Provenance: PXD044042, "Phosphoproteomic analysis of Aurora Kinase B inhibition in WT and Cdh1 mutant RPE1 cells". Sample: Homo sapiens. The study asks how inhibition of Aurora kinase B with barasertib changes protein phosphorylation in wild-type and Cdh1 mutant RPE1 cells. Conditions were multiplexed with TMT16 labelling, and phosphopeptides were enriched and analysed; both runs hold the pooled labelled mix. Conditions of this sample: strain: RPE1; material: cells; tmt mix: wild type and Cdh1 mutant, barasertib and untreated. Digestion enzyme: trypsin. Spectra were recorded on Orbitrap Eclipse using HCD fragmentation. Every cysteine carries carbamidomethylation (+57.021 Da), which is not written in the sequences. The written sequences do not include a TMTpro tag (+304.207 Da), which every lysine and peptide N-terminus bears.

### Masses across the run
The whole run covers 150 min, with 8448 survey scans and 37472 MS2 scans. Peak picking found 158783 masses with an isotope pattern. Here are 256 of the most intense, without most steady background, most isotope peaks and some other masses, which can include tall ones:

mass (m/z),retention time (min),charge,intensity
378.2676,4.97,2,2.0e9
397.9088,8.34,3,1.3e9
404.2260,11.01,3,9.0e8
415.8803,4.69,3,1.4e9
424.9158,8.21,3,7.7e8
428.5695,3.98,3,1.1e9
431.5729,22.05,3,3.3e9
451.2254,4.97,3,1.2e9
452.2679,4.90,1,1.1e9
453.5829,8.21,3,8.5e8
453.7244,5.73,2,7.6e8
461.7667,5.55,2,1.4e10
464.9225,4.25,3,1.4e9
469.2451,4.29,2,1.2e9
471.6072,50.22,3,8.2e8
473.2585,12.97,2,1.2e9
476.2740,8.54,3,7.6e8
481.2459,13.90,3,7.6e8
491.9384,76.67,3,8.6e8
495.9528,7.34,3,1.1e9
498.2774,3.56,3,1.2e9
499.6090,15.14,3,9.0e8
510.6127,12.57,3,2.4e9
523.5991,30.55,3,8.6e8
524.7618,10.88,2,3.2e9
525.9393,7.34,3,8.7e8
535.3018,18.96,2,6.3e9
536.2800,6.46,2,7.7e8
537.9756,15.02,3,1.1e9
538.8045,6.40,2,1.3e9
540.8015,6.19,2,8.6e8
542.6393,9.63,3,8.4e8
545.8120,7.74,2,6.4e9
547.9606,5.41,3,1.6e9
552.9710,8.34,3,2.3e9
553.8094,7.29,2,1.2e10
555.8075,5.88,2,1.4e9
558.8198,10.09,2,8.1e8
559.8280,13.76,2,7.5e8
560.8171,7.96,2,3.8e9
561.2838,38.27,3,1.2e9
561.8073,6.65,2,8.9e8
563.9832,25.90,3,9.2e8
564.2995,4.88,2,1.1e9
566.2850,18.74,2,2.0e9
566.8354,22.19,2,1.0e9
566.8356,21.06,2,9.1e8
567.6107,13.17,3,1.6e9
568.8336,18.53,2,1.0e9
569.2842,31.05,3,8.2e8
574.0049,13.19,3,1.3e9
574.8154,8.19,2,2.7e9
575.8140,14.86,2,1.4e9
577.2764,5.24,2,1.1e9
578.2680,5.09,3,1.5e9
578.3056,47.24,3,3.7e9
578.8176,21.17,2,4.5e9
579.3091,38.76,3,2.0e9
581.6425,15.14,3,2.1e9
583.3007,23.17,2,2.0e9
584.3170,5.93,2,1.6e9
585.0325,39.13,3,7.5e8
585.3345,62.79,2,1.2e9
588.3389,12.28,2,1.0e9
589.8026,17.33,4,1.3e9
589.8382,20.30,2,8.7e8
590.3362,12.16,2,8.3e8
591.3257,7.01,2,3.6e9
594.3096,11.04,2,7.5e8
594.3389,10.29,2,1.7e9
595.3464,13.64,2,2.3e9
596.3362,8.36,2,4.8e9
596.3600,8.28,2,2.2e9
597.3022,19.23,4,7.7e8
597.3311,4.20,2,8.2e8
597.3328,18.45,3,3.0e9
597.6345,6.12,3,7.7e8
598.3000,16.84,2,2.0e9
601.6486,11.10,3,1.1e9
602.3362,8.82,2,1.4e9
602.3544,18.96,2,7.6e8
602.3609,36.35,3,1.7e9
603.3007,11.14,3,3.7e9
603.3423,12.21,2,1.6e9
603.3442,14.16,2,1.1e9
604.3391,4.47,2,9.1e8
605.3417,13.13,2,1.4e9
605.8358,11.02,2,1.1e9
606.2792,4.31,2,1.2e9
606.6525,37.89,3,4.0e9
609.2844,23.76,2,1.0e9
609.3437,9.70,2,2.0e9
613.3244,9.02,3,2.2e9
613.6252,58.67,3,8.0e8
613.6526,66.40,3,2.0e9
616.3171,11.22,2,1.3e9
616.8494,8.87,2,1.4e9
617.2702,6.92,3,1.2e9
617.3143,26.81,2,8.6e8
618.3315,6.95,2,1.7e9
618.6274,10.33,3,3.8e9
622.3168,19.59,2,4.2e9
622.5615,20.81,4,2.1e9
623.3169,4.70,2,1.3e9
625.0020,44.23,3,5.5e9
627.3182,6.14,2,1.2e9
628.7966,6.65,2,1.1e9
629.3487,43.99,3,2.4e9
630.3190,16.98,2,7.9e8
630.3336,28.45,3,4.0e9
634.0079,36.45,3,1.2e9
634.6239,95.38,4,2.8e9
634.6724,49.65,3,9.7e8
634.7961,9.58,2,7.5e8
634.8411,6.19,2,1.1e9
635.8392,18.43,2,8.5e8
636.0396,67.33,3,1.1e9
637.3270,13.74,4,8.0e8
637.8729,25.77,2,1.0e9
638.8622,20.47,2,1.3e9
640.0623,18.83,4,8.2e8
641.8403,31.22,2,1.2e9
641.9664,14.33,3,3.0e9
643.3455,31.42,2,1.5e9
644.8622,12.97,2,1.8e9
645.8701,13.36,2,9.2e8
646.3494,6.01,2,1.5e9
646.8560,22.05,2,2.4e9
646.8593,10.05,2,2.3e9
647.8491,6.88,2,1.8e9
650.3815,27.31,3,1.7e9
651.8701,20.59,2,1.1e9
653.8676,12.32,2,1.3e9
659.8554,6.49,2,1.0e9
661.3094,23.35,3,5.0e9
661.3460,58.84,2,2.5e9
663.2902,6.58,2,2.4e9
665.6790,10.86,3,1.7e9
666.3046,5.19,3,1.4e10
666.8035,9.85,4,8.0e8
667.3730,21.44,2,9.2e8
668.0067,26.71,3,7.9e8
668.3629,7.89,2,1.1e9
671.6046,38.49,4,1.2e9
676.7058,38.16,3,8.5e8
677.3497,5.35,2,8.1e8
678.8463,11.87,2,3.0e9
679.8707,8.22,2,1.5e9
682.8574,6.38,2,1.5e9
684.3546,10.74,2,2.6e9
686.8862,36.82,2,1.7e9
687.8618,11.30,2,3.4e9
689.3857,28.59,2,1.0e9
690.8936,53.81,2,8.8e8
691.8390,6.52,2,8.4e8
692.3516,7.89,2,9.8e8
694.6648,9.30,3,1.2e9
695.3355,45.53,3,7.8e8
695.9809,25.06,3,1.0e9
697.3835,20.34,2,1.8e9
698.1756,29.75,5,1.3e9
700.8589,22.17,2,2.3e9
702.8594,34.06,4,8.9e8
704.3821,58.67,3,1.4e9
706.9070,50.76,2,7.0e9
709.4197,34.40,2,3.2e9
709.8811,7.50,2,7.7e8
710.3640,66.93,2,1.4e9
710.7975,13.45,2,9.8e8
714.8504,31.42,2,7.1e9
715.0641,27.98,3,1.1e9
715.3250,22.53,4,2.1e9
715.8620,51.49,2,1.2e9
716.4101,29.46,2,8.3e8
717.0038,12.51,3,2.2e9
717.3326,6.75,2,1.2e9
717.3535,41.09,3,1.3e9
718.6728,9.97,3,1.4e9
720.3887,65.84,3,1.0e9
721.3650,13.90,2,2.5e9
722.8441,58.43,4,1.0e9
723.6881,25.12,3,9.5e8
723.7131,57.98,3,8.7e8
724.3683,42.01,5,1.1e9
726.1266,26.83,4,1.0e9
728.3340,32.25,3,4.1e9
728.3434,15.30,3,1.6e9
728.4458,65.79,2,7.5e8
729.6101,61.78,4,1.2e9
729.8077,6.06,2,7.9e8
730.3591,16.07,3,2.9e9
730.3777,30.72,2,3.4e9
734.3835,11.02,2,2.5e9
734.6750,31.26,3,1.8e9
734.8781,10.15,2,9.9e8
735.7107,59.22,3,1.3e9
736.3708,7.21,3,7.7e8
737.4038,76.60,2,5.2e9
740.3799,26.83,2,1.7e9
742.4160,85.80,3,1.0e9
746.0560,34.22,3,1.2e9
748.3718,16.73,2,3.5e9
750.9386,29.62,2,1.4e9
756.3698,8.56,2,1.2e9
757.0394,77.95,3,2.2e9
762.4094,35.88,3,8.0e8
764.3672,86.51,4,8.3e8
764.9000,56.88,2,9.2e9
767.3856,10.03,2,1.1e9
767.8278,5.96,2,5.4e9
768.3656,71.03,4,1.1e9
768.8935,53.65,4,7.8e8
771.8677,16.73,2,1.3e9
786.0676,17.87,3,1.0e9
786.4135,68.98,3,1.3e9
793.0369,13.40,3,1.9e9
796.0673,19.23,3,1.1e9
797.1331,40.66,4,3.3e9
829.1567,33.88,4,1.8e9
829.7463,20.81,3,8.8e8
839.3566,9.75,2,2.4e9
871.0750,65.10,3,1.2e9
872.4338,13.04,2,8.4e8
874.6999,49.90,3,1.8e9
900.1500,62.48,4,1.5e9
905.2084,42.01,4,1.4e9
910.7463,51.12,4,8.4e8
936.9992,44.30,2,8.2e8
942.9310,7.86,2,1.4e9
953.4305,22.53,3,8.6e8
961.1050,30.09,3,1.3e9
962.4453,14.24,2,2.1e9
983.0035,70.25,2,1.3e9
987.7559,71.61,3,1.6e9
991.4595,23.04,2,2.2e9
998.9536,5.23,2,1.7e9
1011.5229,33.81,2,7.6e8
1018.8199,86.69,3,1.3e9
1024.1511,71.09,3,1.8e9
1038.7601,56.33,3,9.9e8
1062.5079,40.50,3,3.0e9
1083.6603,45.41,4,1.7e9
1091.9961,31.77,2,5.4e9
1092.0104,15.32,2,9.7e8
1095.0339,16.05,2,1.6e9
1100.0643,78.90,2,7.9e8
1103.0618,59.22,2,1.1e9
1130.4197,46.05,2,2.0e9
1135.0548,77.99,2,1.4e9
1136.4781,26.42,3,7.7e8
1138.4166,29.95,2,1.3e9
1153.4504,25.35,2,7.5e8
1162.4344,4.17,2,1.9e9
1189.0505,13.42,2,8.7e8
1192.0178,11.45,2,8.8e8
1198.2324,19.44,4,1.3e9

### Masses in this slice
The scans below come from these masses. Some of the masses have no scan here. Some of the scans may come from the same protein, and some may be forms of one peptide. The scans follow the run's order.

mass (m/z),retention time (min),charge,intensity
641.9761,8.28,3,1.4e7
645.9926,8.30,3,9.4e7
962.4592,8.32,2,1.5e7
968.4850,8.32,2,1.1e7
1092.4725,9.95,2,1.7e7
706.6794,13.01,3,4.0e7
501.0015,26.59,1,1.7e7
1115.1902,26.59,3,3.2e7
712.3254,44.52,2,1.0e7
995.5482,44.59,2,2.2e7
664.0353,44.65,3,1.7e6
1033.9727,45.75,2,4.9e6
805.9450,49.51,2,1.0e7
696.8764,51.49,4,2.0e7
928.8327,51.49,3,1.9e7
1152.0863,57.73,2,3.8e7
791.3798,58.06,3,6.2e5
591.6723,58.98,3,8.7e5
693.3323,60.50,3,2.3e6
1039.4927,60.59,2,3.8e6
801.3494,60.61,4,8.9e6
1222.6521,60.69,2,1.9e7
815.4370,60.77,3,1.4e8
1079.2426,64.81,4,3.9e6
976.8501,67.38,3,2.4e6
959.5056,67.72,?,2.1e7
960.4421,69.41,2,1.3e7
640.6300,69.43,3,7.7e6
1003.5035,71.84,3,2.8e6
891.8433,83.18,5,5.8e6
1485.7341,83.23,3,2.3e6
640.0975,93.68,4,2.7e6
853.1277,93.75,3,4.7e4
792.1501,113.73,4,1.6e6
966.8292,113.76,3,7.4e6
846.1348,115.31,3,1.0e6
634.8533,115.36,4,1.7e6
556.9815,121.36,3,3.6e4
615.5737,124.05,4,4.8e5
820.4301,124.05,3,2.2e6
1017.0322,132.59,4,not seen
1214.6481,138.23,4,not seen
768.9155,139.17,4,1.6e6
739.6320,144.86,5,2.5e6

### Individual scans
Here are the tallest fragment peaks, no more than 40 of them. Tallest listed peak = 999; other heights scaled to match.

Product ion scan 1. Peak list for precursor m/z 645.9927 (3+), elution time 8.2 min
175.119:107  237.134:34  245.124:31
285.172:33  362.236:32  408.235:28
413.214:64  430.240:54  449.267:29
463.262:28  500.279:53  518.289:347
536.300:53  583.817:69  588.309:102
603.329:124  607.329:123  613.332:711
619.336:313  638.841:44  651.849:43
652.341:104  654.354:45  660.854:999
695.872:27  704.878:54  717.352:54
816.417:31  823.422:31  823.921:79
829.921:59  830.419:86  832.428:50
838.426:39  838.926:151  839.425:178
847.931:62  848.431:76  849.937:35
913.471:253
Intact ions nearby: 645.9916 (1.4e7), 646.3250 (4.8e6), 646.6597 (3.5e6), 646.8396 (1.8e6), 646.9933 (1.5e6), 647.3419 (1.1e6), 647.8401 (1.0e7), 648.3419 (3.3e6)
Interpreted peaks:
mz,ion
175.119,y1 +R
430.240,y4 +PAS
588.309,y6 +GT
717.352,y7 +E
816.417,y8 +V
913.471,y9 +P
583.817,y11^2+ +PR
660.854,y13^2+ +PG
362.236,b1 +G
449.267,b2 +S
245.124,y2-17
413.214,y4-17
651.849,y13-18^2+
652.341,y13-17^2+
518.289,b3-98
463.262,b7-98^2+
654.354,b11-98^2+
704.878,b12-98^2+
613.332,p-98^3+
408.235,internal PGPR
Match: GSS[+79.9663]PGPRPVEGTPASR
Confidence: 99%

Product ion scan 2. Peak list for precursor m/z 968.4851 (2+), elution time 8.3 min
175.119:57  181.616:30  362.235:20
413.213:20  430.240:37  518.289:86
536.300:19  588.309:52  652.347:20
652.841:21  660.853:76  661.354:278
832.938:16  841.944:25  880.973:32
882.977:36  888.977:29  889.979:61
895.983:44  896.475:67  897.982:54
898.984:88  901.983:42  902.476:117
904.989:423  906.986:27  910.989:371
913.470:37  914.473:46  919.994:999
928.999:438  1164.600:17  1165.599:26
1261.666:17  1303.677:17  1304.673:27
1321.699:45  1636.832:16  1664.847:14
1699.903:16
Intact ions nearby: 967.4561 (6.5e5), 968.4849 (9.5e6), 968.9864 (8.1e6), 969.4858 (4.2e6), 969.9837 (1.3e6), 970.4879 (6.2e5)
Same neutral mass as scan 1, in a different charge state and at about the same time. The peaks in common include that scan's b1, y1, y4, y6, y9 and y13^2+.
Interpreted peaks:
mz,ion
175.119,y1 +R
430.240,y4 +PAS
588.309,y6 +GT
913.470,y9 +PVE
660.853,y13^2+
362.235,b1 +G
413.213,y4-17
1303.677,y13-17
518.289,b3-98
Match: GSS[+79.9663]PGPRPVEGTPASR
Confidence: 80%
Other possibilities: GS[+79.9663]SPGPRPVEGTPASR - 10%

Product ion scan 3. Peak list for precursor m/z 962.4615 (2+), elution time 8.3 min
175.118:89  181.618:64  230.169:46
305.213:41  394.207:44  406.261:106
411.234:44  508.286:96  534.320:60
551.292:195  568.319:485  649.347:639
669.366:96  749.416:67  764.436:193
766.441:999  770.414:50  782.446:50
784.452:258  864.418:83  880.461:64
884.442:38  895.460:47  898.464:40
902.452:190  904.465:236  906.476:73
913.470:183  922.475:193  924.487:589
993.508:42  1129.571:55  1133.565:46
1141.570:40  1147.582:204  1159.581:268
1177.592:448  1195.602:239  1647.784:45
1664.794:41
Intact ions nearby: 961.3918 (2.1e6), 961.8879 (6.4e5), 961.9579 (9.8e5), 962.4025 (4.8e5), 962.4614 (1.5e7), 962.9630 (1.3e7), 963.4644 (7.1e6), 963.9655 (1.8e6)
Interpreted peaks:
mz,ion
175.118,y1 +R
568.319,y5
669.366,y6 +T
770.414,y7 +T
924.487,y9 +PG
406.261,b1 +T
534.320,b2 +Q
649.347,b3 +D
551.292,y5-17
906.476,y9-18
993.508,y10-98
1177.592,y12-98
902.452,b6-98
913.470,p-98^2+
394.207,internal PPQA
305.213,cleaved tag
Match: TQDPSS[+79.9663]PGTTPPQAR
Confidence: 95%

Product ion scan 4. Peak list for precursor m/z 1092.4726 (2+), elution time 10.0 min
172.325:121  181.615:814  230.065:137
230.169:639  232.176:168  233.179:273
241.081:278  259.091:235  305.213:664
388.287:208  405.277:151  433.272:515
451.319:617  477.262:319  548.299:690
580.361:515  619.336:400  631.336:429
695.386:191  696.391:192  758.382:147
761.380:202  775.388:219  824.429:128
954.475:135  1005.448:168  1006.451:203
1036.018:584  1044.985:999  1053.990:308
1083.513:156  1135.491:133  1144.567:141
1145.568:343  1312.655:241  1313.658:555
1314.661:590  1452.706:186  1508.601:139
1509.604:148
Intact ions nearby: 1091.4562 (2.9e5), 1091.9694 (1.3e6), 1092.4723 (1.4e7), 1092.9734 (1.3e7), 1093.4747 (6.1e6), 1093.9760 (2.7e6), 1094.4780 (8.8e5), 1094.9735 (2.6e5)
Interpreted peaks:
mz,ion
451.319,y1 +K
580.361,y2 +E
695.386,y3 +D
824.429,y4 +E
433.272,b1 +Q
548.299,b2 +D
631.336,b3-98
405.277,a1
305.213,cleaved tag
Match: QDT[+79.9663]EEDEEEDEK
Confidence: 99%

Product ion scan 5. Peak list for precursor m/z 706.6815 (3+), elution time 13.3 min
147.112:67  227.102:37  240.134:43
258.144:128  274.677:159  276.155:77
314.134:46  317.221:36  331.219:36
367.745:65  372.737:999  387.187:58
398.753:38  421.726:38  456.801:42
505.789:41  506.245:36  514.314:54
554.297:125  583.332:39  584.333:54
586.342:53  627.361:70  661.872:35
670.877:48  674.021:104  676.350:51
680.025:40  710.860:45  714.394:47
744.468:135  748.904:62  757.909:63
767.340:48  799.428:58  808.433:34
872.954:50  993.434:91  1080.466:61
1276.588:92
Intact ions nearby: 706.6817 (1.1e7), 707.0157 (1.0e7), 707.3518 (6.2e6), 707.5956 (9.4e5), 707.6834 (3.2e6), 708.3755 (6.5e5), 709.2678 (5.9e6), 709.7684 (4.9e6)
Interpreted peaks:
mz,ion
744.468,y3 +KHR
372.737,y3^2+
993.434,b6
1080.466,b7 +S
514.314,y6-98^2+
554.297,y6-18^2+
1276.588,b9-98
674.021,p-98^3+
Match: S[+79.9663]FAESSSLT[+79.9663]KHR
Confidence: 20%
Other possibilities: S[+79.9663]FAESSS[+79.9663]LTKHR - 10%; SFAES[+79.9663]SSLT[+79.9663]KHR - 10%; SFAESS[+79.9663]SLT[+79.9663]KHR - 5%

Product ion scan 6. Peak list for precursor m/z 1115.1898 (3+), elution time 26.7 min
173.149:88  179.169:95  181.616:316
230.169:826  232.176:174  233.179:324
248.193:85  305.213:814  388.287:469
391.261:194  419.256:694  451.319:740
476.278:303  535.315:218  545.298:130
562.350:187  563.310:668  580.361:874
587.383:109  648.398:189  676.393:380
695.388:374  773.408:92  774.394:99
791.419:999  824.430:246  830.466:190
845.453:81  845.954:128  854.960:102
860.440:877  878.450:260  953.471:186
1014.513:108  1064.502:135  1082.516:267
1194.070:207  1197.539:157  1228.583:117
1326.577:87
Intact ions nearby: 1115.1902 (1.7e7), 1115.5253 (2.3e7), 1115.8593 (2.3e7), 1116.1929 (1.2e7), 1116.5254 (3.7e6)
Relative to scan 4, this peptide measures about 1159.62 Da heavier. Shared peaks include that scan's y1, y2, y3 and y4.
Interpreted peaks:
mz,ion
451.319,y1 +K
580.361,y2 +E
695.388,y3 +D
824.430,y4 +E
953.471,y5 +E
1082.516,y6 +E
1197.539,y7 +D
1326.577,y8 +E
419.256,b1 +N
476.278,b2 +G
563.310,b3 +S
676.393,b4 +L
791.419,b5 +D
562.350,y2-18
1064.502,y6-18
545.298,b3-18
773.408,b5-18
774.394,b5-17
860.440,b6-98
1014.513,b8-98
845.453,b11-98^2+
391.261,a1
535.315,a3
648.398,a4
587.383,internal PGK
830.466,internal PGKQD
305.213,cleaved tag
845.954,b11-98^2+ 13C
Match: NGSLDS[+79.9663]PGKQDTEEDEEEDEK
Confidence: 80%
Other possibilities: NGSLDSPGKQDT[+79.9663]EEDEEEDEK - 15%

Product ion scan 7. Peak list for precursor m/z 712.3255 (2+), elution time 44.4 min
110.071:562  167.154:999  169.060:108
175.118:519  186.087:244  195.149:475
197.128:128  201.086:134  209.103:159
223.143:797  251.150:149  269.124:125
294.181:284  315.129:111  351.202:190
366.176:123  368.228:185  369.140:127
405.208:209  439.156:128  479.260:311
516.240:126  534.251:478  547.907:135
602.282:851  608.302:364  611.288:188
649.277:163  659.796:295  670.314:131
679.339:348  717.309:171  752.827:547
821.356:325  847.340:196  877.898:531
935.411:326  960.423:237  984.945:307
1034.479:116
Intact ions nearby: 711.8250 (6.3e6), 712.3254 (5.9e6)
Interpreted peaks: no assignments
Match: unidentified

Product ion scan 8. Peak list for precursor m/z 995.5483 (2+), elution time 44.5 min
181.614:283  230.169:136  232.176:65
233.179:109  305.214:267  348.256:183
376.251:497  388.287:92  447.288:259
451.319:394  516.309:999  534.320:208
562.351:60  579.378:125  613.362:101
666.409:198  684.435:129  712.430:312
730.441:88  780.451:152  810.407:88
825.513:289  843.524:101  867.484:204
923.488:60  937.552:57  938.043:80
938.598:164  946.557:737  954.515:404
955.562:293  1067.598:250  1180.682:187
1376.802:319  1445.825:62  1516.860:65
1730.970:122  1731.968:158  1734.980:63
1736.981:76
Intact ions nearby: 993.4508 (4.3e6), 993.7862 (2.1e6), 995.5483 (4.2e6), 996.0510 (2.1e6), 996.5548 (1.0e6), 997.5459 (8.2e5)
Interpreted peaks:
mz,ion
451.319,y1 +K
579.378,y2 +Q
666.409,y3 +S
780.451,y4 +N
867.484,y5 +S
954.515,y6 +S
1067.598,y7 +L
1180.682,y8 +L
1376.802,y10 +PV
376.251,b1 +A
447.288,b2 +A
810.407,b5 +S[+79.9663]PV
923.488,b6 +L
562.351,y2-17
1445.825,y11-98
1516.860,y12-98
516.309,b3-98
613.362,b4-98
712.430,b5-98
825.513,b6-98
938.598,b7-98
348.256,a1
946.557,p-98^2+
305.214,cleaved tag
Match: AAS[+79.9663]PVLLSSNSQK
Confidence: 99%

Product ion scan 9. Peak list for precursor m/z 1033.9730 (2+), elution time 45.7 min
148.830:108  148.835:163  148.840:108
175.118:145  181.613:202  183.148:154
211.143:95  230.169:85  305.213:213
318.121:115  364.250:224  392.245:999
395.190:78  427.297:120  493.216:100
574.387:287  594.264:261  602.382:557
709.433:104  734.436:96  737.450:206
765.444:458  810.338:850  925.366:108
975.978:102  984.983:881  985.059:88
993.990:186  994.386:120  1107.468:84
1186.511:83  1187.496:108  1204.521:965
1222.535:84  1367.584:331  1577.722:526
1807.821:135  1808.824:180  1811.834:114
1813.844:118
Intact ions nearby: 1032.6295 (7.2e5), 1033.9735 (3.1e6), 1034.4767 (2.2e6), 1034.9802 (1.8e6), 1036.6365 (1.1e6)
Interpreted peaks:
mz,ion
175.118,y1 +R
493.216,y4 +SAC
594.264,y5 +T
810.338,y7 +SE
925.366,y8 +D
392.245,b1 +S
602.382,b3 +PI
765.444,b4 +Y
318.121,y2-17
994.386,y9-98
1107.468,y10-98
1204.521,y11-98
1367.584,y12-98
1577.722,y14-98
364.250,a1
574.387,a3
737.450,a4
984.983,p-98^2+
183.148,internal PI-28
211.143,internal PI
305.213,cleaved tag
Match: SPIYPLS[+79.9663]DSETSACR
Confidence: 99%

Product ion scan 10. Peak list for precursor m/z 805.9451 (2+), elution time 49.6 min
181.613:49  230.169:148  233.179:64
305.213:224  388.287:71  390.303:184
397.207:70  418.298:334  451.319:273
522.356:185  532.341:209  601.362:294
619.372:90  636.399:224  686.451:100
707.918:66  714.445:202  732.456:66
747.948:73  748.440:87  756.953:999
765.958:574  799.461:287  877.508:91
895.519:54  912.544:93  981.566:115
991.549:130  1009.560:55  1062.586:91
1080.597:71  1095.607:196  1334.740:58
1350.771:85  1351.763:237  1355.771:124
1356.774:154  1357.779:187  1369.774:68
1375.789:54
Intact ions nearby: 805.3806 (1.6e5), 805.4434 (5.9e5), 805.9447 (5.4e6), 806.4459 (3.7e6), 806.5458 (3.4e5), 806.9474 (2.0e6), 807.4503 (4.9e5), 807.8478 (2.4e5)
Interpreted peaks:
mz,ion
451.319,y1 +K
522.356,y2 +A
636.399,y3 +N
799.461,y4 +Y
912.544,y5 +I
418.298,b1 +I
532.341,b2 +N
619.372,y3-17
895.519,y5-17
981.566,y6-98
1095.607,y7-98
601.362,b3-98
714.445,b4-98
877.508,b5-98
991.549,b6-98
1062.586,b7-98
390.303,a1
756.953,p-98^2+
305.213,cleaved tag
Match: INS[+79.9663]IYNAK
Confidence: 99%

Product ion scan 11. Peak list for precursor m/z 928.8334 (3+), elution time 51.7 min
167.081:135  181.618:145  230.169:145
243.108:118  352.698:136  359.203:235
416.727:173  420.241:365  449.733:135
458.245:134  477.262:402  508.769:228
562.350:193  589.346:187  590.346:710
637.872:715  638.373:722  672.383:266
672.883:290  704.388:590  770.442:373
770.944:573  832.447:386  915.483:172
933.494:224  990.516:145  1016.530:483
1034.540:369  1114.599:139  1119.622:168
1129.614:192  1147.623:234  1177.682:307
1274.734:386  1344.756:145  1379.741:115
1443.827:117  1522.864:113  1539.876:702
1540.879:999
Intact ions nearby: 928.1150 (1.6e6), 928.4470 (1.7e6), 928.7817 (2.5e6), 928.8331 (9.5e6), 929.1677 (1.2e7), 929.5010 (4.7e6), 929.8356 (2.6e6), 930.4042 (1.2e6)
Interpreted peaks:
mz,ion
359.203,y3 +PSR
1177.682,y8
589.346,y8^2+
1274.734,y9 +P
637.872,y9^2+
420.241,b1 +D
477.262,b2 +G
590.346,b3 +L
704.388,b4 +N
832.447,b5 +Q
933.494,b6 +T
1034.540,b7 +T
1147.623,b8 +I
672.383,y10-98^2+
1539.876,y12-98
770.442,y12-98^2+
915.483,b6-18
1016.530,b7-18
1129.614,b8-18
562.350,a3
243.108,internal NQ
638.373,y9^2+ 13C
672.883,y10-98^2+ 13C
770.944,y12-98^2+ 13C
1540.879,y12-98 13C
Match: DGLNQTTIPVS[+79.9663]PPSTTKPSR
Confidence: 99%

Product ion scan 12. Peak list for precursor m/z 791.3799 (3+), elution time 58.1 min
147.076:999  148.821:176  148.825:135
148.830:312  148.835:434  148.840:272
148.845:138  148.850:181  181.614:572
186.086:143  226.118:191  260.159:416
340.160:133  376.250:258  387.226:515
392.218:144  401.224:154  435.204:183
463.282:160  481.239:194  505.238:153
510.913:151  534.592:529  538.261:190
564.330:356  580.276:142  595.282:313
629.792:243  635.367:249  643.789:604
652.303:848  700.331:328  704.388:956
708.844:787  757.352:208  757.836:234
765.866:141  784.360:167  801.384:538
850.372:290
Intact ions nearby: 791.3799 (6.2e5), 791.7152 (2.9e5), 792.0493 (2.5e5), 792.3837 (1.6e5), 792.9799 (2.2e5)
Interpreted peaks:
mz,ion
147.076,y1 +Q
260.159,y2 +L
376.250,b1 +A
463.282,b2 +S
564.330,b3 +T
635.367,b4 +A
704.388,b5-98
784.360,b5-18
Match: ASTAS[+79.9663]PCNNNINAATAVALQ
Confidence: 90%

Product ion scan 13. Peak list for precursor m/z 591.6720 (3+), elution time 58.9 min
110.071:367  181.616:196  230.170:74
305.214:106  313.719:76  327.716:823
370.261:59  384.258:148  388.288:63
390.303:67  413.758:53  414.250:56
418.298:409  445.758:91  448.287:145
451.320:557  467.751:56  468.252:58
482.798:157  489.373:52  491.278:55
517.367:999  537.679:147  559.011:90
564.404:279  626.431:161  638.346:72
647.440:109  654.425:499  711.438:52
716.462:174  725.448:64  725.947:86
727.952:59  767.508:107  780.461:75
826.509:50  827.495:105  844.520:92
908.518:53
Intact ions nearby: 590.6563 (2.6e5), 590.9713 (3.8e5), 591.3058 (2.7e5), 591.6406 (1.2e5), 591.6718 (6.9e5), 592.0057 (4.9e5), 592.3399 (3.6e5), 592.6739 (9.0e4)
Interpreted peaks:
mz,ion
451.320,y1 +K
564.404,y2 +L
711.438,y3 +M[+15.9949]
418.298,b1 +L
517.367,b2 +V
654.425,b3 +H
327.716,b3^2+
767.508,b4 +I
384.258,b4^2+
448.287,b5^2+ +Q
647.440,y3-64
780.461,y4-98
908.518,y5-98
482.798,b6-98^2+
390.303,a1
489.373,a2
626.431,a3
559.011,p-98^3+
110.071,imm H
305.214,cleaved tag
Match: LVHIQS[+79.9663]M[+15.9949]LK
Confidence: 99%

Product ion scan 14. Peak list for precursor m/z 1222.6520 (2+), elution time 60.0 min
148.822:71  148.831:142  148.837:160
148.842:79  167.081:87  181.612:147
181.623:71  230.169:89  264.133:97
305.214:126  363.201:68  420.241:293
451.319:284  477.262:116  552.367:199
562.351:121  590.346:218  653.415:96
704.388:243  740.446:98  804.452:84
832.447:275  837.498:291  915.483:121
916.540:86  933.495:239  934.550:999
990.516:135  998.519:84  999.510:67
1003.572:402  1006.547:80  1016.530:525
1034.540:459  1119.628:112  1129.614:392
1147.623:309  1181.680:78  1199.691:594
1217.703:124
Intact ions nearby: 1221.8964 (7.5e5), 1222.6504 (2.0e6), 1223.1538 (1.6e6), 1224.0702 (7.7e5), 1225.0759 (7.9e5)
Against scan 11, this peptide measures about 340.19 Da lighter. The peaks in common include scan 11's b1, b2, b3, b4, b5, b6, b7 and b8. Shifted by that mass: that scan's y8 to 837.498 (y5 here), y9 to 934.550 (y6 here).
Interpreted peaks:
mz,ion
451.319,y1 +K
552.367,y2 +T
653.415,y3 +T
740.446,y4 +S
837.498,y5 +P
934.550,y6 +P
420.241,b1 +D
477.262,b2 +G
590.346,b3 +L
704.388,b4 +N
832.447,b5 +Q
933.495,b6 +T
1034.540,b7 +T
1147.623,b8 +I
916.540,y6-18
1003.572,y7-98
1199.691,y9-98
915.483,b6-18
1016.530,b7-18
1129.614,b8-18
562.351,a3
804.452,a5
1006.547,a7
1119.628,a8
305.214,cleaved tag
Match: DGLNQTTIPVS[+79.9663]PPSTTK
Confidence: 99%

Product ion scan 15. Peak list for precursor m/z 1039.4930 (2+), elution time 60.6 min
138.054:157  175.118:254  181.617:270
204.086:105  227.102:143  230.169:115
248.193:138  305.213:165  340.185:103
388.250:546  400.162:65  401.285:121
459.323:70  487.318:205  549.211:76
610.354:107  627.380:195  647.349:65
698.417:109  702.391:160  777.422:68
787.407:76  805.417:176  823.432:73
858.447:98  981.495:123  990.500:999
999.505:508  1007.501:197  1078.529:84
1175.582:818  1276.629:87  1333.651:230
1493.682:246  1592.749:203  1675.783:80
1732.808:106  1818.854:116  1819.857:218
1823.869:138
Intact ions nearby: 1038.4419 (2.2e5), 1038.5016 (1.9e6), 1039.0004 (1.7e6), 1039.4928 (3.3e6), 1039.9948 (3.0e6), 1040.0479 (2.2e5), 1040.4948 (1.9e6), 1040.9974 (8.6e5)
Interpreted peaks:
mz,ion
175.118,y1 +R
401.285,y3 +IL
627.380,y5 +PE
698.417,y6 +A
858.447,y7 +C
1078.529,y9 +GY
1175.582,y10 +P
1276.629,y11 +T
1333.651,y12 +G
1493.682,y13 +C
1592.749,y14 +V
610.354,y5-17
487.318,b2-98
647.349,b3-98
805.417,b5-98
990.500,p-98^2+
227.102,internal PE
340.185,internal PEI
549.211,internal PGYCA
305.213,cleaved tag
Match: T[+79.9663]VCGTPGYCAPEILR
Confidence: 99%

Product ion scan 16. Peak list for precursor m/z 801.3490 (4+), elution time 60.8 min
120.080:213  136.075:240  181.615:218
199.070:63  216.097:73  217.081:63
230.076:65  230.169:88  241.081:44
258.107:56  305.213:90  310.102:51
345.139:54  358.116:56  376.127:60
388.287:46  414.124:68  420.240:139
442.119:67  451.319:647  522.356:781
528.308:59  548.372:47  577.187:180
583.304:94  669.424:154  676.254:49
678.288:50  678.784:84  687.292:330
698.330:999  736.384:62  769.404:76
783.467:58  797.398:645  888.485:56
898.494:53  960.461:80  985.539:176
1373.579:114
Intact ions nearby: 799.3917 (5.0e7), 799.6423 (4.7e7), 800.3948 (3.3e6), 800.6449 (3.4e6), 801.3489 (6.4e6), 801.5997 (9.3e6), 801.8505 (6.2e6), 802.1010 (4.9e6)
Interpreted peaks:
mz,ion
451.319,y1 +K
522.356,y2 +A
669.424,y3 +F
783.467,y4 +N
898.494,y5 +D
420.240,b1 +D
583.304,b2 +Y
698.330,b3 +D
797.398,b4 +V
960.461,b5 +Y
1373.579,b9-98
769.404,a4
199.070,internal ES-18
216.097,internal SQ
217.081,internal ES
230.076,internal DN
258.107,internal QE
345.139,internal SQE
358.116,internal CSQ-18
376.127,internal CSQ
120.080,imm F
136.075,imm Y
305.213,cleaved tag
Match: DYDVYS[+79.9663]DNDICSQESEDNFAK
Confidence: 98%

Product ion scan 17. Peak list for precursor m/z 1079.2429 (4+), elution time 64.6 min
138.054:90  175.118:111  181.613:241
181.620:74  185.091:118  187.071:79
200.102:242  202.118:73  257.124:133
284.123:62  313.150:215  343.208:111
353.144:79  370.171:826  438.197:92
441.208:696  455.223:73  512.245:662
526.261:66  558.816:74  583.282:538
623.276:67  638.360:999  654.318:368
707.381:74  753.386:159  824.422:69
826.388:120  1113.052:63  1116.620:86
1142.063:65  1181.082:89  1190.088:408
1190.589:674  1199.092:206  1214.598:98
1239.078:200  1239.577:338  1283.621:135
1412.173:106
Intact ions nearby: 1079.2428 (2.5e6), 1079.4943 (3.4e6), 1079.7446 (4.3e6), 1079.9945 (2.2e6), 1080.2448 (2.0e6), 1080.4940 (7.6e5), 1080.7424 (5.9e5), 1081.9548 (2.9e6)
Interpreted peaks: no assignments
Match: unassigned

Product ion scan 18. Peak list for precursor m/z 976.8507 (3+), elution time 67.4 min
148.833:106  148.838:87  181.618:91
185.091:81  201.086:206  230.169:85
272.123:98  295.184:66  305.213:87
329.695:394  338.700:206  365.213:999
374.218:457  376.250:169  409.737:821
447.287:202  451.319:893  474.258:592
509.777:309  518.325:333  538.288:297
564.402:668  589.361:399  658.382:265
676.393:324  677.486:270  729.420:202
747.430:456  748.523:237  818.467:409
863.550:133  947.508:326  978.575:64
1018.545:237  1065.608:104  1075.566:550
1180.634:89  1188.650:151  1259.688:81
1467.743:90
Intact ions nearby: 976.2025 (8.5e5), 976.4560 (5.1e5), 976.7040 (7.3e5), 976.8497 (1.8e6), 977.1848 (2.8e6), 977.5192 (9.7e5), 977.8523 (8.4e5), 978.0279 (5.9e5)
Interpreted peaks:
mz,ion
451.319,y1 +K
564.402,y2 +L
677.486,y3 +L
748.523,y4 +A
863.550,y5 +D
978.575,y6 +D
1065.608,y7 +S
1180.634,y8 +D
1467.743,y11 +GTE
376.250,b1 +A
447.287,b2 +A
518.325,b3 +A
589.361,b4 +A
676.393,b5 +S
747.430,b6 +A
818.467,b7 +A
947.508,b8 +E
1018.545,b9 +A
1075.566,b10 +G
1188.650,b11 +I
1259.688,b12 +A
658.382,b5-18
729.420,b6-18
201.086,internal AE
272.123,internal AAE
305.213,cleaved tag
Match: AAAASAAEAGIATTGTEDSDDALLK
Confidence: 99%

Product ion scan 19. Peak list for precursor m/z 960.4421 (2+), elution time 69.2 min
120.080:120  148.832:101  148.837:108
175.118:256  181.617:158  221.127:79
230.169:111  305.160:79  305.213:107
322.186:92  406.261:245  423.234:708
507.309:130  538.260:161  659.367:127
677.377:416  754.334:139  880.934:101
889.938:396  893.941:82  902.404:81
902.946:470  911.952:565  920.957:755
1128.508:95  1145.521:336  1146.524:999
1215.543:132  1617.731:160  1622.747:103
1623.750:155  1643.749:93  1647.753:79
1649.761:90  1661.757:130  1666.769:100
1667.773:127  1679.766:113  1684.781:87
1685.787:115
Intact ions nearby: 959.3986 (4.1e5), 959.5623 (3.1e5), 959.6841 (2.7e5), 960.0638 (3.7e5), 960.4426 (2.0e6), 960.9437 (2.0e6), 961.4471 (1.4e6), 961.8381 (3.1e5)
Interpreted peaks:
mz,ion
175.118,y1 +R
322.186,y2 +F
423.234,y3 +T
538.260,y4 +D
754.334,y6 +SE
1145.521,y9 +PFF
406.261,b1 +T
507.309,b2 +T
305.160,y2-17
677.377,b4-98
120.080,imm F
305.213,cleaved tag
Match: TTTS[+79.9663]PFFSEDTFR
Confidence: 85%
Other possibilities: TTT[+79.9663]SPFFSEDTFR - 15%

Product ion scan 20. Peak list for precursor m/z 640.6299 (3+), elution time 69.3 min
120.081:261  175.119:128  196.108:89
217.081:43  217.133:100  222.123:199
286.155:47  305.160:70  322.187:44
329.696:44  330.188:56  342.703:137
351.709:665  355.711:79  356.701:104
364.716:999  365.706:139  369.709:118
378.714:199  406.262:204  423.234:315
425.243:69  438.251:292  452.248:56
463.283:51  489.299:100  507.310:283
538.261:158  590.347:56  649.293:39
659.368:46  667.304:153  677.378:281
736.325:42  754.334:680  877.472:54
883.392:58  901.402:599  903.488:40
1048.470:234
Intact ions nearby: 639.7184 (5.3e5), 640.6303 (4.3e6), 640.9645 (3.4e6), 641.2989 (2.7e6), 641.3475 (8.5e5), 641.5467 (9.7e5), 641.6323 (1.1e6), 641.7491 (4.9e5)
The same neutral mass as scan 19, at another charge and at about the same time. Recurring here: that scan's b1, b2, y1, y2, y3, y4 and y6.
Interpreted peaks:
mz,ion
175.119,y1 +R
322.187,y2 +F
423.234,y3 +T
538.261,y4 +D
667.304,y5 +E
754.334,y6 +S
901.402,y7 +F
1048.470,y8 +F
406.262,b1 +T
507.310,b2 +T
305.160,y2-17
649.293,y5-18
736.325,y6-18
883.392,y7-18
489.299,b2-18
590.347,b3-18
677.378,b4-98
217.081,internal SE
120.081,imm F
Match: TTTS[+79.9663]PFFSEDTFR
Confidence: 75%
Other possibilities: TTT[+79.9663]SPFFSEDTFR - 25%

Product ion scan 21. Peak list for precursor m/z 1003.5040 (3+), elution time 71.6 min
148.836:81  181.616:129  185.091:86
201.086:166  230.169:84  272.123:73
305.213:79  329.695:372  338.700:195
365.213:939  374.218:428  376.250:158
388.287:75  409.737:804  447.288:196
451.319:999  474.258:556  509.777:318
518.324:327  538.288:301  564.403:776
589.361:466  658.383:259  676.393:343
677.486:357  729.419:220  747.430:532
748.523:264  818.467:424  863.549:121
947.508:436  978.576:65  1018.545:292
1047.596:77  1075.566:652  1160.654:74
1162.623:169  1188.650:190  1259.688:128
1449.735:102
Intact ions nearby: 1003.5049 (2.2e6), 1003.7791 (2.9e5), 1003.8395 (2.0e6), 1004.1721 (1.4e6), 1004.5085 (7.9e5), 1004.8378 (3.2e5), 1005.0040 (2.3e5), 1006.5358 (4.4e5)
Against scan 18, this peptide measures about 79.96 Da heavier. Shared peaks include scan 18's b11, b12, y1, y2, y3, y4, y5 and y6.
Interpreted peaks:
mz,ion
451.319,y1 +K
564.403,y2 +L
677.486,y3 +L
748.523,y4 +A
863.549,y5 +D
978.576,y6 +D
376.250,b1 +A
447.288,b2 +A
518.324,b3 +A
589.361,b4 +A
676.393,b5 +S
747.430,b6 +A
818.467,b7 +A
947.508,b8 +E
1018.545,b9 +A
1075.566,b10 +G
1188.650,b11 +I
1259.688,b12 +A
1047.596,y7-98
1162.623,y8-98
1449.735,y11-98
658.383,b5-18
729.419,b6-18
1160.654,a11
201.086,internal AE
272.123,internal AAE
305.213,cleaved tag
Match: AAAASAAEAGIATTGTEDS[+79.9663]DDALLK
Confidence: 98%

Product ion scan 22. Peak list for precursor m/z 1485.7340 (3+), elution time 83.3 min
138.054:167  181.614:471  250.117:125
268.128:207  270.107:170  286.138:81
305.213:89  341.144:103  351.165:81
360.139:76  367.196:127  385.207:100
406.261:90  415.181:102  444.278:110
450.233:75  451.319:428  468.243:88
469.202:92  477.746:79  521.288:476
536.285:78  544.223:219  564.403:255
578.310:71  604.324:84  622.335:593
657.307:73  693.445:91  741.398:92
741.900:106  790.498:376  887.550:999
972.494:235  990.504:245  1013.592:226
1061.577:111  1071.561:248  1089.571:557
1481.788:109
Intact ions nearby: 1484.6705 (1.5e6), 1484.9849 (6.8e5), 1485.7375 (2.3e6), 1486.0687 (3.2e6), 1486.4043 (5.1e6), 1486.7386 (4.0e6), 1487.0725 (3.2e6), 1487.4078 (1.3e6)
Interpreted peaks:
mz,ion
451.319,y1 +K
564.403,y2 +L
693.445,y3 +E
790.498,y4 +P
887.550,y5 +P
444.278,y5^2+
406.261,b1 +T
521.288,b2 +D
622.335,b3 +T
990.504,b7
1089.571,b8 +V
1013.592,y7-98
1481.788,y12-98
741.398,y12-98^2+
604.324,b3-18
972.494,b7-18
1071.561,b8-18
1061.577,a8
268.128,internal PTS-18
270.107,internal PGD
286.138,internal PTS
341.144,internal PGDA
360.139,internal TEE
385.207,internal SVPT
415.181,internal PSTE
468.243,internal PPSSV
469.202,internal PGDAQ
544.223,internal PSTEE
657.307,internal PSTEEI
305.213,cleaved tag
741.900,y12-98^2+ 13C
Match: TDTPPSSVPTSVISTPSTEEIQSETPGDAQGS[+79.9663]PPELK
Confidence: 90%

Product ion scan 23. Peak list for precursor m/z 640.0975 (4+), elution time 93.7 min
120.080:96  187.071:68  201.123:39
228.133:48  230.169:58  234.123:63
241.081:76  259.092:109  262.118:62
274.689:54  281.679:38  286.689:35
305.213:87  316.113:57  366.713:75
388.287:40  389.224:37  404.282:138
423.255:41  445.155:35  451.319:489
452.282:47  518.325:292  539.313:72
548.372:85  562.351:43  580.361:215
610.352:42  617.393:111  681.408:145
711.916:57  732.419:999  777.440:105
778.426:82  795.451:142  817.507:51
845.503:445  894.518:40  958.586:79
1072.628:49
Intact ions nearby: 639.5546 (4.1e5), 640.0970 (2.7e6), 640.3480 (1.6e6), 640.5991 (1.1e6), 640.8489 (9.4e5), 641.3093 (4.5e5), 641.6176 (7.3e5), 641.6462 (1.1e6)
Interpreted peaks:
mz,ion
451.319,y1 +K
580.361,y2 +E
681.408,y3 +T
795.451,y4 +N
894.518,y5 +V
404.282,b1 +V
518.325,b2 +N
617.393,b3 +V
732.419,b4 +D
845.503,b5 +I
958.586,b6 +I
1072.628,b7 +N
562.351,y2-18
281.679,y2-18^2+
777.440,y4-18
778.426,y4-17
389.224,y4-18^2+
817.507,a5
187.071,internal GE
228.133,internal IN
234.123,internal NF-28
241.081,internal EE-18
259.092,internal EE
262.118,internal NF
316.113,internal GEE
445.155,internal GEEE
120.080,imm F
305.213,cleaved tag
Match: VNVDIINFGEEEVNTEK
Confidence: 99%

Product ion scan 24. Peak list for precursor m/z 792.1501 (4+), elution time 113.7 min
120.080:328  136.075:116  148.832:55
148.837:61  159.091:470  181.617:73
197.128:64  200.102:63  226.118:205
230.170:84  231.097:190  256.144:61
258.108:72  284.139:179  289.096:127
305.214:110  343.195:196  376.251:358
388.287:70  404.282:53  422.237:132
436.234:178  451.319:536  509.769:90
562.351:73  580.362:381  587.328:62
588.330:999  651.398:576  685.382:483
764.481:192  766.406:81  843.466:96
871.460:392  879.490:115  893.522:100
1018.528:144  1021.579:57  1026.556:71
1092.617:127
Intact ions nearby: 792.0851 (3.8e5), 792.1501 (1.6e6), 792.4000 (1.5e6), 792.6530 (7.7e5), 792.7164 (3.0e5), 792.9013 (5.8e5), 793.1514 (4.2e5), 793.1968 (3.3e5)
Interpreted peaks:
mz,ion
451.319,y1 +K
580.362,y2 +E
651.398,y3 +A
764.481,y4 +I
893.522,y5 +E
1021.579,y6 +Q
1092.617,y7 +A
376.251,b1 +A
588.330,b3 +PD
685.382,b4 +P
871.460,b5 +W
1018.528,b6 +F
562.351,y2-18
843.466,a5
200.102,internal AQ
256.144,internal PW-28
258.108,internal QE
284.139,internal PW
289.096,internal CQ
120.080,imm F
136.075,imm Y
159.091,imm W
305.214,cleaved tag
Match: APDPWFSTYDSTCQIAQEIAEK
Confidence: 99%

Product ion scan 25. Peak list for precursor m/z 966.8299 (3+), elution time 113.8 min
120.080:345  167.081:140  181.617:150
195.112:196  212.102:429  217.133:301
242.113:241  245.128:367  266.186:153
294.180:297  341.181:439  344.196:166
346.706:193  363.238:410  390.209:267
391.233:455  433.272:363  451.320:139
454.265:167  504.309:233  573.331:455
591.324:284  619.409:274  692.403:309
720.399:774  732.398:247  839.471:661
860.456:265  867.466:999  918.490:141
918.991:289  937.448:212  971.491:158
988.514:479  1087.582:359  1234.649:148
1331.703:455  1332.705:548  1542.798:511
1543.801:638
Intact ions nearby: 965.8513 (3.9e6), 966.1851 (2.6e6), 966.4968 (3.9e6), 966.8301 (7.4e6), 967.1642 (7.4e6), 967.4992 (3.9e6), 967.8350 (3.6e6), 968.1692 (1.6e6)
Interpreted peaks:
mz,ion
390.209,y4
732.398,y7 +TQI
860.456,y8 +Q
988.514,y9 +Q
1087.582,y10 +V
1234.649,y11 +F
1331.703,y12 +P
1542.798,y14 +PN
918.490,y17^2+ +PPV
433.272,b1 +Q
504.309,b2 +A
971.491,y9-17
573.331,b3-98
720.399,b4-98
867.466,b5-98
195.112,internal PP
212.102,internal PN
217.133,internal FP-28
245.128,internal FP
294.180,internal PPV
344.196,internal PFV
391.233,internal PPPV
120.080,imm F
918.991,y17^2+ 13C
1332.705,y12 13C
1543.801,y14 13C
Match: QAS[+79.9663]FFPPPVPNPFVQQTQIGSAR picked at isotope +1
Confidence: 99%

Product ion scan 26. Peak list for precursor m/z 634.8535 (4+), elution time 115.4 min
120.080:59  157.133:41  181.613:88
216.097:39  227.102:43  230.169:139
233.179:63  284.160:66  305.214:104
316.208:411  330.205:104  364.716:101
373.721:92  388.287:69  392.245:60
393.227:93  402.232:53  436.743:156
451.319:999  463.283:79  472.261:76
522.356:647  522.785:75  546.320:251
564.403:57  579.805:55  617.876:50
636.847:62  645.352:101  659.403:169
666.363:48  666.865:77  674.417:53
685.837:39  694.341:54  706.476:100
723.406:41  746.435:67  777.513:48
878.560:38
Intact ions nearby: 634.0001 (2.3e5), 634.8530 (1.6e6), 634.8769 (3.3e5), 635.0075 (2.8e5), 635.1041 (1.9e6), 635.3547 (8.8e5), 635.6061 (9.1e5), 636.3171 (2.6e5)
Interpreted peaks:
mz,ion
451.319,y1 +K
522.356,y2 +A
706.476,y4 +AL
777.513,y5 +A
878.560,y6 +T
392.245,b1 +S
463.283,b2 +A
546.320,b3-98
659.403,b4-98
746.435,b5-98
216.097,internal TN
305.214,cleaved tag
Match: SAT[+79.9663]LSGSATNLASLTAALAK
Confidence: 95%

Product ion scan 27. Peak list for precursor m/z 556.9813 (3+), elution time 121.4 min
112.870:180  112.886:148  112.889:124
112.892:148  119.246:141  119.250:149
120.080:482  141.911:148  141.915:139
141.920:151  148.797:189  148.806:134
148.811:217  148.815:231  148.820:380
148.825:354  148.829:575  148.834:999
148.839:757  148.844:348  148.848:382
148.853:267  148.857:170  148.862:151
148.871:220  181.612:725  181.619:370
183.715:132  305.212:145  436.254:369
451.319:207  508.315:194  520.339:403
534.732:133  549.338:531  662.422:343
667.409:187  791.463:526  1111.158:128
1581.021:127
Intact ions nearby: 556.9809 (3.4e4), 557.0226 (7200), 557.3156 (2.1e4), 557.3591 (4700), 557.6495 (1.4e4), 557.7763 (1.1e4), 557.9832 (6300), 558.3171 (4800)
Interpreted peaks:
mz,ion
451.319,y1 +K
436.254,b1 +M
549.338,b2 +I
662.422,b3 +L
791.463,b4 +E
520.339,y2-98
667.409,y3-98
120.080,imm F
305.212,cleaved tag
Match: MILELFS[+79.9663]K
Confidence: 98%

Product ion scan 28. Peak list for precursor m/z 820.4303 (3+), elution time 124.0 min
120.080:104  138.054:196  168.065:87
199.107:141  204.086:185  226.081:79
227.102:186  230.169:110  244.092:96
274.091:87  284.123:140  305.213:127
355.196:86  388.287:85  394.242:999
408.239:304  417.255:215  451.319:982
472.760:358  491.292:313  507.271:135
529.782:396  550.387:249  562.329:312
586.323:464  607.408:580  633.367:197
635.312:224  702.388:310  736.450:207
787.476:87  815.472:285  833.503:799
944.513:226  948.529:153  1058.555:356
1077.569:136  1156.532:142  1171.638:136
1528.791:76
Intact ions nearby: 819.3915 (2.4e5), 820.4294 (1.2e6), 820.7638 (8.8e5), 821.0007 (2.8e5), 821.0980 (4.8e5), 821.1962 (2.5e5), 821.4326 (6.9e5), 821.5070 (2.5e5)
Interpreted peaks:
mz,ion
451.319,y1 +K
550.387,y2 +V
607.408,y3 +G
736.450,y4 +E
833.503,y5 +P
417.255,y5^2+
948.529,y6 +D
1077.569,y7 +E
491.292,b1 +W
562.329,b2 +A
633.367,b3 +A
1156.532,b7
702.388,b4-98
815.472,b5-98
944.513,b6-98
1058.555,b7-98
1171.638,b8-98
1528.791,b11-98
199.107,internal PE-28
226.081,internal EN-18
227.102,internal PE
244.092,internal EN
284.123,internal PEG
305.213,cleaved tag
Match: WAAS[+79.9663]LENLLEDPEGVK
Confidence: 99%

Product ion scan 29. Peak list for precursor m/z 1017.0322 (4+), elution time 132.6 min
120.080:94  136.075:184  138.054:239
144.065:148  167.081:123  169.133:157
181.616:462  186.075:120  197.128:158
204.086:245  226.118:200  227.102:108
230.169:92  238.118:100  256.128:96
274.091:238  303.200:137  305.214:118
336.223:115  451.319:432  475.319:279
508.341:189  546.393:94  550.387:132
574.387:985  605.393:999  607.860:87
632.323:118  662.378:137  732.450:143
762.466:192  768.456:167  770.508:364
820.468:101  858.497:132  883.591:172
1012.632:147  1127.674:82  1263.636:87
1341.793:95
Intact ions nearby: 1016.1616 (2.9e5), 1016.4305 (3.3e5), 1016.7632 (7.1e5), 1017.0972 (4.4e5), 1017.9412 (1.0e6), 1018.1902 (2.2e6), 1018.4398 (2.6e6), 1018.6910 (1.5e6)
Interpreted peaks:
mz,ion
451.319,y1 +K
508.341,y2 +G
605.393,y3 +P
303.200,y3^2+
768.456,y4 +Y
475.319,b2 +GL
574.387,b3 +V
770.508,b5 +PV
883.591,b6 +L
1012.632,b7 +E
546.393,a3
169.133,internal VP-28
197.128,internal VP
136.075,imm Y
305.214,cleaved tag
Match: GLVPVLENSQGQLIYESAITCEYLDEAYPGK
Confidence: 90%

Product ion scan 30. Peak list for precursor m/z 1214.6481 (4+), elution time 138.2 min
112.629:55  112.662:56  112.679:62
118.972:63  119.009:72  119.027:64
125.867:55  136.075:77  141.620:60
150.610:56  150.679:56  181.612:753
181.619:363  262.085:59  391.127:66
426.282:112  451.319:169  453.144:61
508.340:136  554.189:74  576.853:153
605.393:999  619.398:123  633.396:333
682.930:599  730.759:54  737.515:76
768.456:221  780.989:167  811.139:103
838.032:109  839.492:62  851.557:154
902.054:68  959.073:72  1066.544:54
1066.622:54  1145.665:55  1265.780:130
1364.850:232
Against scan 29, the neutral mass is about 790.46 Da heavier. Recurring here: scan 29's y1, y2, y3 and y4. Moved by the same mass: that scan's b2 to 1265.780 (b6 here), b3 to 1364.850 (b7 here).
Interpreted peaks:
mz,ion
451.319,y1 +K
508.340,y2 +G
605.393,y3 +P
768.456,y4 +Y
839.492,y5 +A
737.515,b1 +K
851.557,b2 +N
426.282,b2^2+
576.853,b5^2+ +PFG
1265.780,b6 +L
633.396,b6^2+
1364.850,b7 +V
682.930,b7^2+
780.989,b9^2+ +PV
902.054,b11^2+ +LE
959.073,b12^2+ +N
1066.622,b14^2+ +SQ
1066.544,y7-17
262.085,internal TC
391.127,internal TCE
453.144,internal CEY
554.189,internal TCEY
136.075,imm Y
Match: KNPFGLVPVLENSQGQLIYESAITCEYLDEAYPGK
Confidence: 90%

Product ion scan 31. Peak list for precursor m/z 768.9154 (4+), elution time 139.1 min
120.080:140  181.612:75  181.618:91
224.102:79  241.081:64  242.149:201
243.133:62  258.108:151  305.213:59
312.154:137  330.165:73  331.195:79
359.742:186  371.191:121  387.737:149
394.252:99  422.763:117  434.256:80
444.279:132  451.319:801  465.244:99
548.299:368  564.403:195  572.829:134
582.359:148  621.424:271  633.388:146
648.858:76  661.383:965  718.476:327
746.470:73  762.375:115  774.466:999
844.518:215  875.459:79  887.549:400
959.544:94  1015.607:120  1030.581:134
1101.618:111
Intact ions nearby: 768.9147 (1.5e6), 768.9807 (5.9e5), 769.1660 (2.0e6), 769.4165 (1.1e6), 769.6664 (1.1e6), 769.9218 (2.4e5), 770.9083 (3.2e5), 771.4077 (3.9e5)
Interpreted peaks:
mz,ion
451.319,y1 +K
564.403,y2 +L
621.424,y3 +G
718.476,y4 +P
359.742,y4^2+
434.256,b1 +E
548.299,b2 +N
661.383,b3 +L
774.466,b4 +I
887.549,b5 +L
1015.607,b6 +Q
394.252,y5-98^2+
844.518,y6-98
422.763,y6-98^2+
959.544,y7-98
1030.581,y8-98
1101.618,y9-98
633.388,a3
746.470,a4
242.149,internal LQ
243.133,internal IE
258.108,internal QE
312.154,internal IES-18
330.165,internal IES
371.191,internal LQE
305.213,cleaved tag
Match: ENLILQETSVIESLAADGS[+79.9663]PGLK
Confidence: 99%

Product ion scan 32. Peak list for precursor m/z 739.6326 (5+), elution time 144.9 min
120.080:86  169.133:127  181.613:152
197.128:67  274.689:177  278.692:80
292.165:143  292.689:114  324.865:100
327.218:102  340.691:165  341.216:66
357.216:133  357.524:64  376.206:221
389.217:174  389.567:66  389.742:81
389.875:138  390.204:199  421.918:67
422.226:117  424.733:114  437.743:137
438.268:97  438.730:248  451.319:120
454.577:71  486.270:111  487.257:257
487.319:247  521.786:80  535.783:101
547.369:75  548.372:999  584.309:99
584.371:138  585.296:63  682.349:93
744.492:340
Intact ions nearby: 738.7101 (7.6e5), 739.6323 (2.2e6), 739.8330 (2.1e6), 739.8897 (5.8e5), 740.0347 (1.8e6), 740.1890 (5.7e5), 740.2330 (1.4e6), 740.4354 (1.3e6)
Interpreted peaks:
mz,ion
451.319,y1 +K
548.372,y2 +P
274.689,y2^2+
744.492,y4 +PV
585.296,b2 +VT[+79.9663]
682.349,b3 +P
487.319,b2-98
584.371,b3-98
292.165,internal PPP
389.217,internal PPPP
486.270,internal PPPPP
Match: VT[+79.9663]PPPPPPPPPPPPPPPQSLELLLLPVPK
Confidence: 60%

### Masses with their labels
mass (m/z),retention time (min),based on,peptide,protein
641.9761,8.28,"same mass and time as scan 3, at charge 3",TQDPSS[+79.9663]PGTTPPQAR,CHAF1B
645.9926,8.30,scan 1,GSS[+79.9663]PGPRPVEGTPASR,CHAF1B
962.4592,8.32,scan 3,TQDPSS[+79.9663]PGTTPPQAR,CHAF1B
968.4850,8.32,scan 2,GSS[+79.9663]PGPRPVEGTPASR (site uncertain),CHAF1B
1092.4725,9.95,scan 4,QDT[+79.9663]EEDEEEDEK,NUDC
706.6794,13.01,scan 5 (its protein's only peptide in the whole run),S[+79.9663]FAESSSLT[+79.9663]KHR (only a guess),"ZNF552, if the peptide is right (rests on one peptide)"
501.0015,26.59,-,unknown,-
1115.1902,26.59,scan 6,NGSLDS[+79.9663]PGKQDTEEDEEEDEK (site uncertain),NUDC
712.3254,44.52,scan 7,unknown,-
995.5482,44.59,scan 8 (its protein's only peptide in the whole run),AAS[+79.9663]PVLLSSNSQK,ELK3 (rests on one peptide)
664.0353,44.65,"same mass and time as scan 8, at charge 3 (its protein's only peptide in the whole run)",AAS[+79.9663]PVLLSSNSQK,ELK3 (rests on one peptide)
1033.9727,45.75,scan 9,SPIYPLS[+79.9663]DSETSACR,DENND2B
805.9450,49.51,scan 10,INS[+79.9663]IYNAK,DENND2B
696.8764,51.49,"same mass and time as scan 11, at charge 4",DGLNQTTIPVS[+79.9663]PPSTTKPSR,LARP4
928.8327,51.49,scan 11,DGLNQTTIPVS[+79.9663]PPSTTKPSR,LARP4
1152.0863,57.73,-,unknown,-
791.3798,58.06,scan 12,ASTAS[+79.9663]PCNNNINAATAVALQ,LARP4
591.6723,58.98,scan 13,LVHIQS[+79.9663]M[+15.9949]LK,DENND2B
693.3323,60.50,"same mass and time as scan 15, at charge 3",T[+79.9663]VCGTPGYCAPEILR,CAMK4
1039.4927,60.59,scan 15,T[+79.9663]VCGTPGYCAPEILR,CAMK4
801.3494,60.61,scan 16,DYDVYS[+79.9663]DNDICSQESEDNFAK,ZC3H8
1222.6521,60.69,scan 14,DGLNQTTIPVS[+79.9663]PPSTTK,LARP4
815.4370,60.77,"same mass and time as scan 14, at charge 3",DGLNQTTIPVS[+79.9663]PPSTTK,LARP4
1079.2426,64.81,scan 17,unknown,-
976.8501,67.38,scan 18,AAAASAAEAGIATTGTEDSDDALLK,PIPSL (or a close relative)
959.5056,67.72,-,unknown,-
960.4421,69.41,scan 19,TTTS[+79.9663]PFFSEDTFR (site uncertain),ZNF827
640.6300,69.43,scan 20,TTTS[+79.9663]PFFSEDTFR (site uncertain),ZNF827
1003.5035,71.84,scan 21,AAAASAAEAGIATTGTEDS[+79.9663]DDALLK,PIPSL (or a close relative)
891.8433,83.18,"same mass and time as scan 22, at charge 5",TDTPPSSVPTSVISTPSTEEIQSETPGDAQGS[+79.9663]PPELK,CHAF1B
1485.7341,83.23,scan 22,TDTPPSSVPTSVISTPSTEEIQSETPGDAQGS[+79.9663]PPELK,CHAF1B
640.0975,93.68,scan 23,VNVDIINFGEEEVNTEK,PIPSL (or a close relative)
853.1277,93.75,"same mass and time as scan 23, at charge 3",VNVDIINFGEEEVNTEK,PIPSL (or a close relative)
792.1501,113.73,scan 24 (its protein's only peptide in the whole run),APDPWFSTYDSTCQIAQEIAEK,STX8 (rests on one peptide)
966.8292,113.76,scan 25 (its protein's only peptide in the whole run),QAS[+79.9663]FFPPPVPNPFVQQTQIGSAR picked at isotope +1,LPCAT2 (rests on one peptide)
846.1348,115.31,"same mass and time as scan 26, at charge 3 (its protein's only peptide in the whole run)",SAT[+79.9663]LSGSATNLASLTAALAK,KIF13B (rests on one peptide)
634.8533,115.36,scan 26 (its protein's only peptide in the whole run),SAT[+79.9663]LSGSATNLASLTAALAK,KIF13B (rests on one peptide)
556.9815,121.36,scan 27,MILELFS[+79.9663]K,GSTO1
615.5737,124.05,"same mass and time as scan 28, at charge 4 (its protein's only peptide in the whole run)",WAAS[+79.9663]LENLLEDPEGVK,RGS10 (rests on one peptide)
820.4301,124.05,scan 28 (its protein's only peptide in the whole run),WAAS[+79.9663]LENLLEDPEGVK,RGS10 (rests on one peptide)
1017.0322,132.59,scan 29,GLVPVLENSQGQLIYESAITCEYLDEAYPGK,GSTO1
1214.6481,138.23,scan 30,KNPFGLVPVLENSQGQLIYESAITCEYLDEAYPGK,GSTO1
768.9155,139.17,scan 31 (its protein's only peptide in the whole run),ENLILQETSVIESLAADGS[+79.9663]PGLK,SMG7 (rests on one peptide)
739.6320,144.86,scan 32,VT[+79.9663]PPPPPPPPPPPPPPPQSLELLLLPVPK (uncertain),"ZNF827, if the peptide is right"

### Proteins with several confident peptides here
- Scans 1, 2, 3 and 22: 3 peptides of Chromatin assembly factor 1 subunit B (CHAF1B, Q13112). These scans cover residues 408-438 and 507-543 of its 559 residues.
- Scans 4 and 6: 2 peptides of Nuclear migration protein nudC (NUDC, Q9Y266). These scans cover residues 134-154 of its 331 residues.
- Scans 9, 10 and 13: 3 peptides of DENN domain-containing protein 2B (DENND2B, P78524). These scans cover residues 42-56, 620-627 and 668-676 of its 1137 residues.
- Scans 11, 12 and 14: 3 peptides of La-related protein 4 (LARP4, Q71RC2). These scans cover residues 573-612 of its 724 residues.
- Scans 18, 21 and 23: 2 peptides of Putative PIP5K1A and PSMD4-like protein (PIPSL, A2A3N6). These scans cover residues 621-637 and 723-747 of its 862 residues. Each could also come from a close relative.
- Scans 27, 29 and 30: 3 peptides of Glutathione S-transferase omega-1 (GSTO1, P78417). These scans cover residues 66-100 and 115-122 of its 241 residues.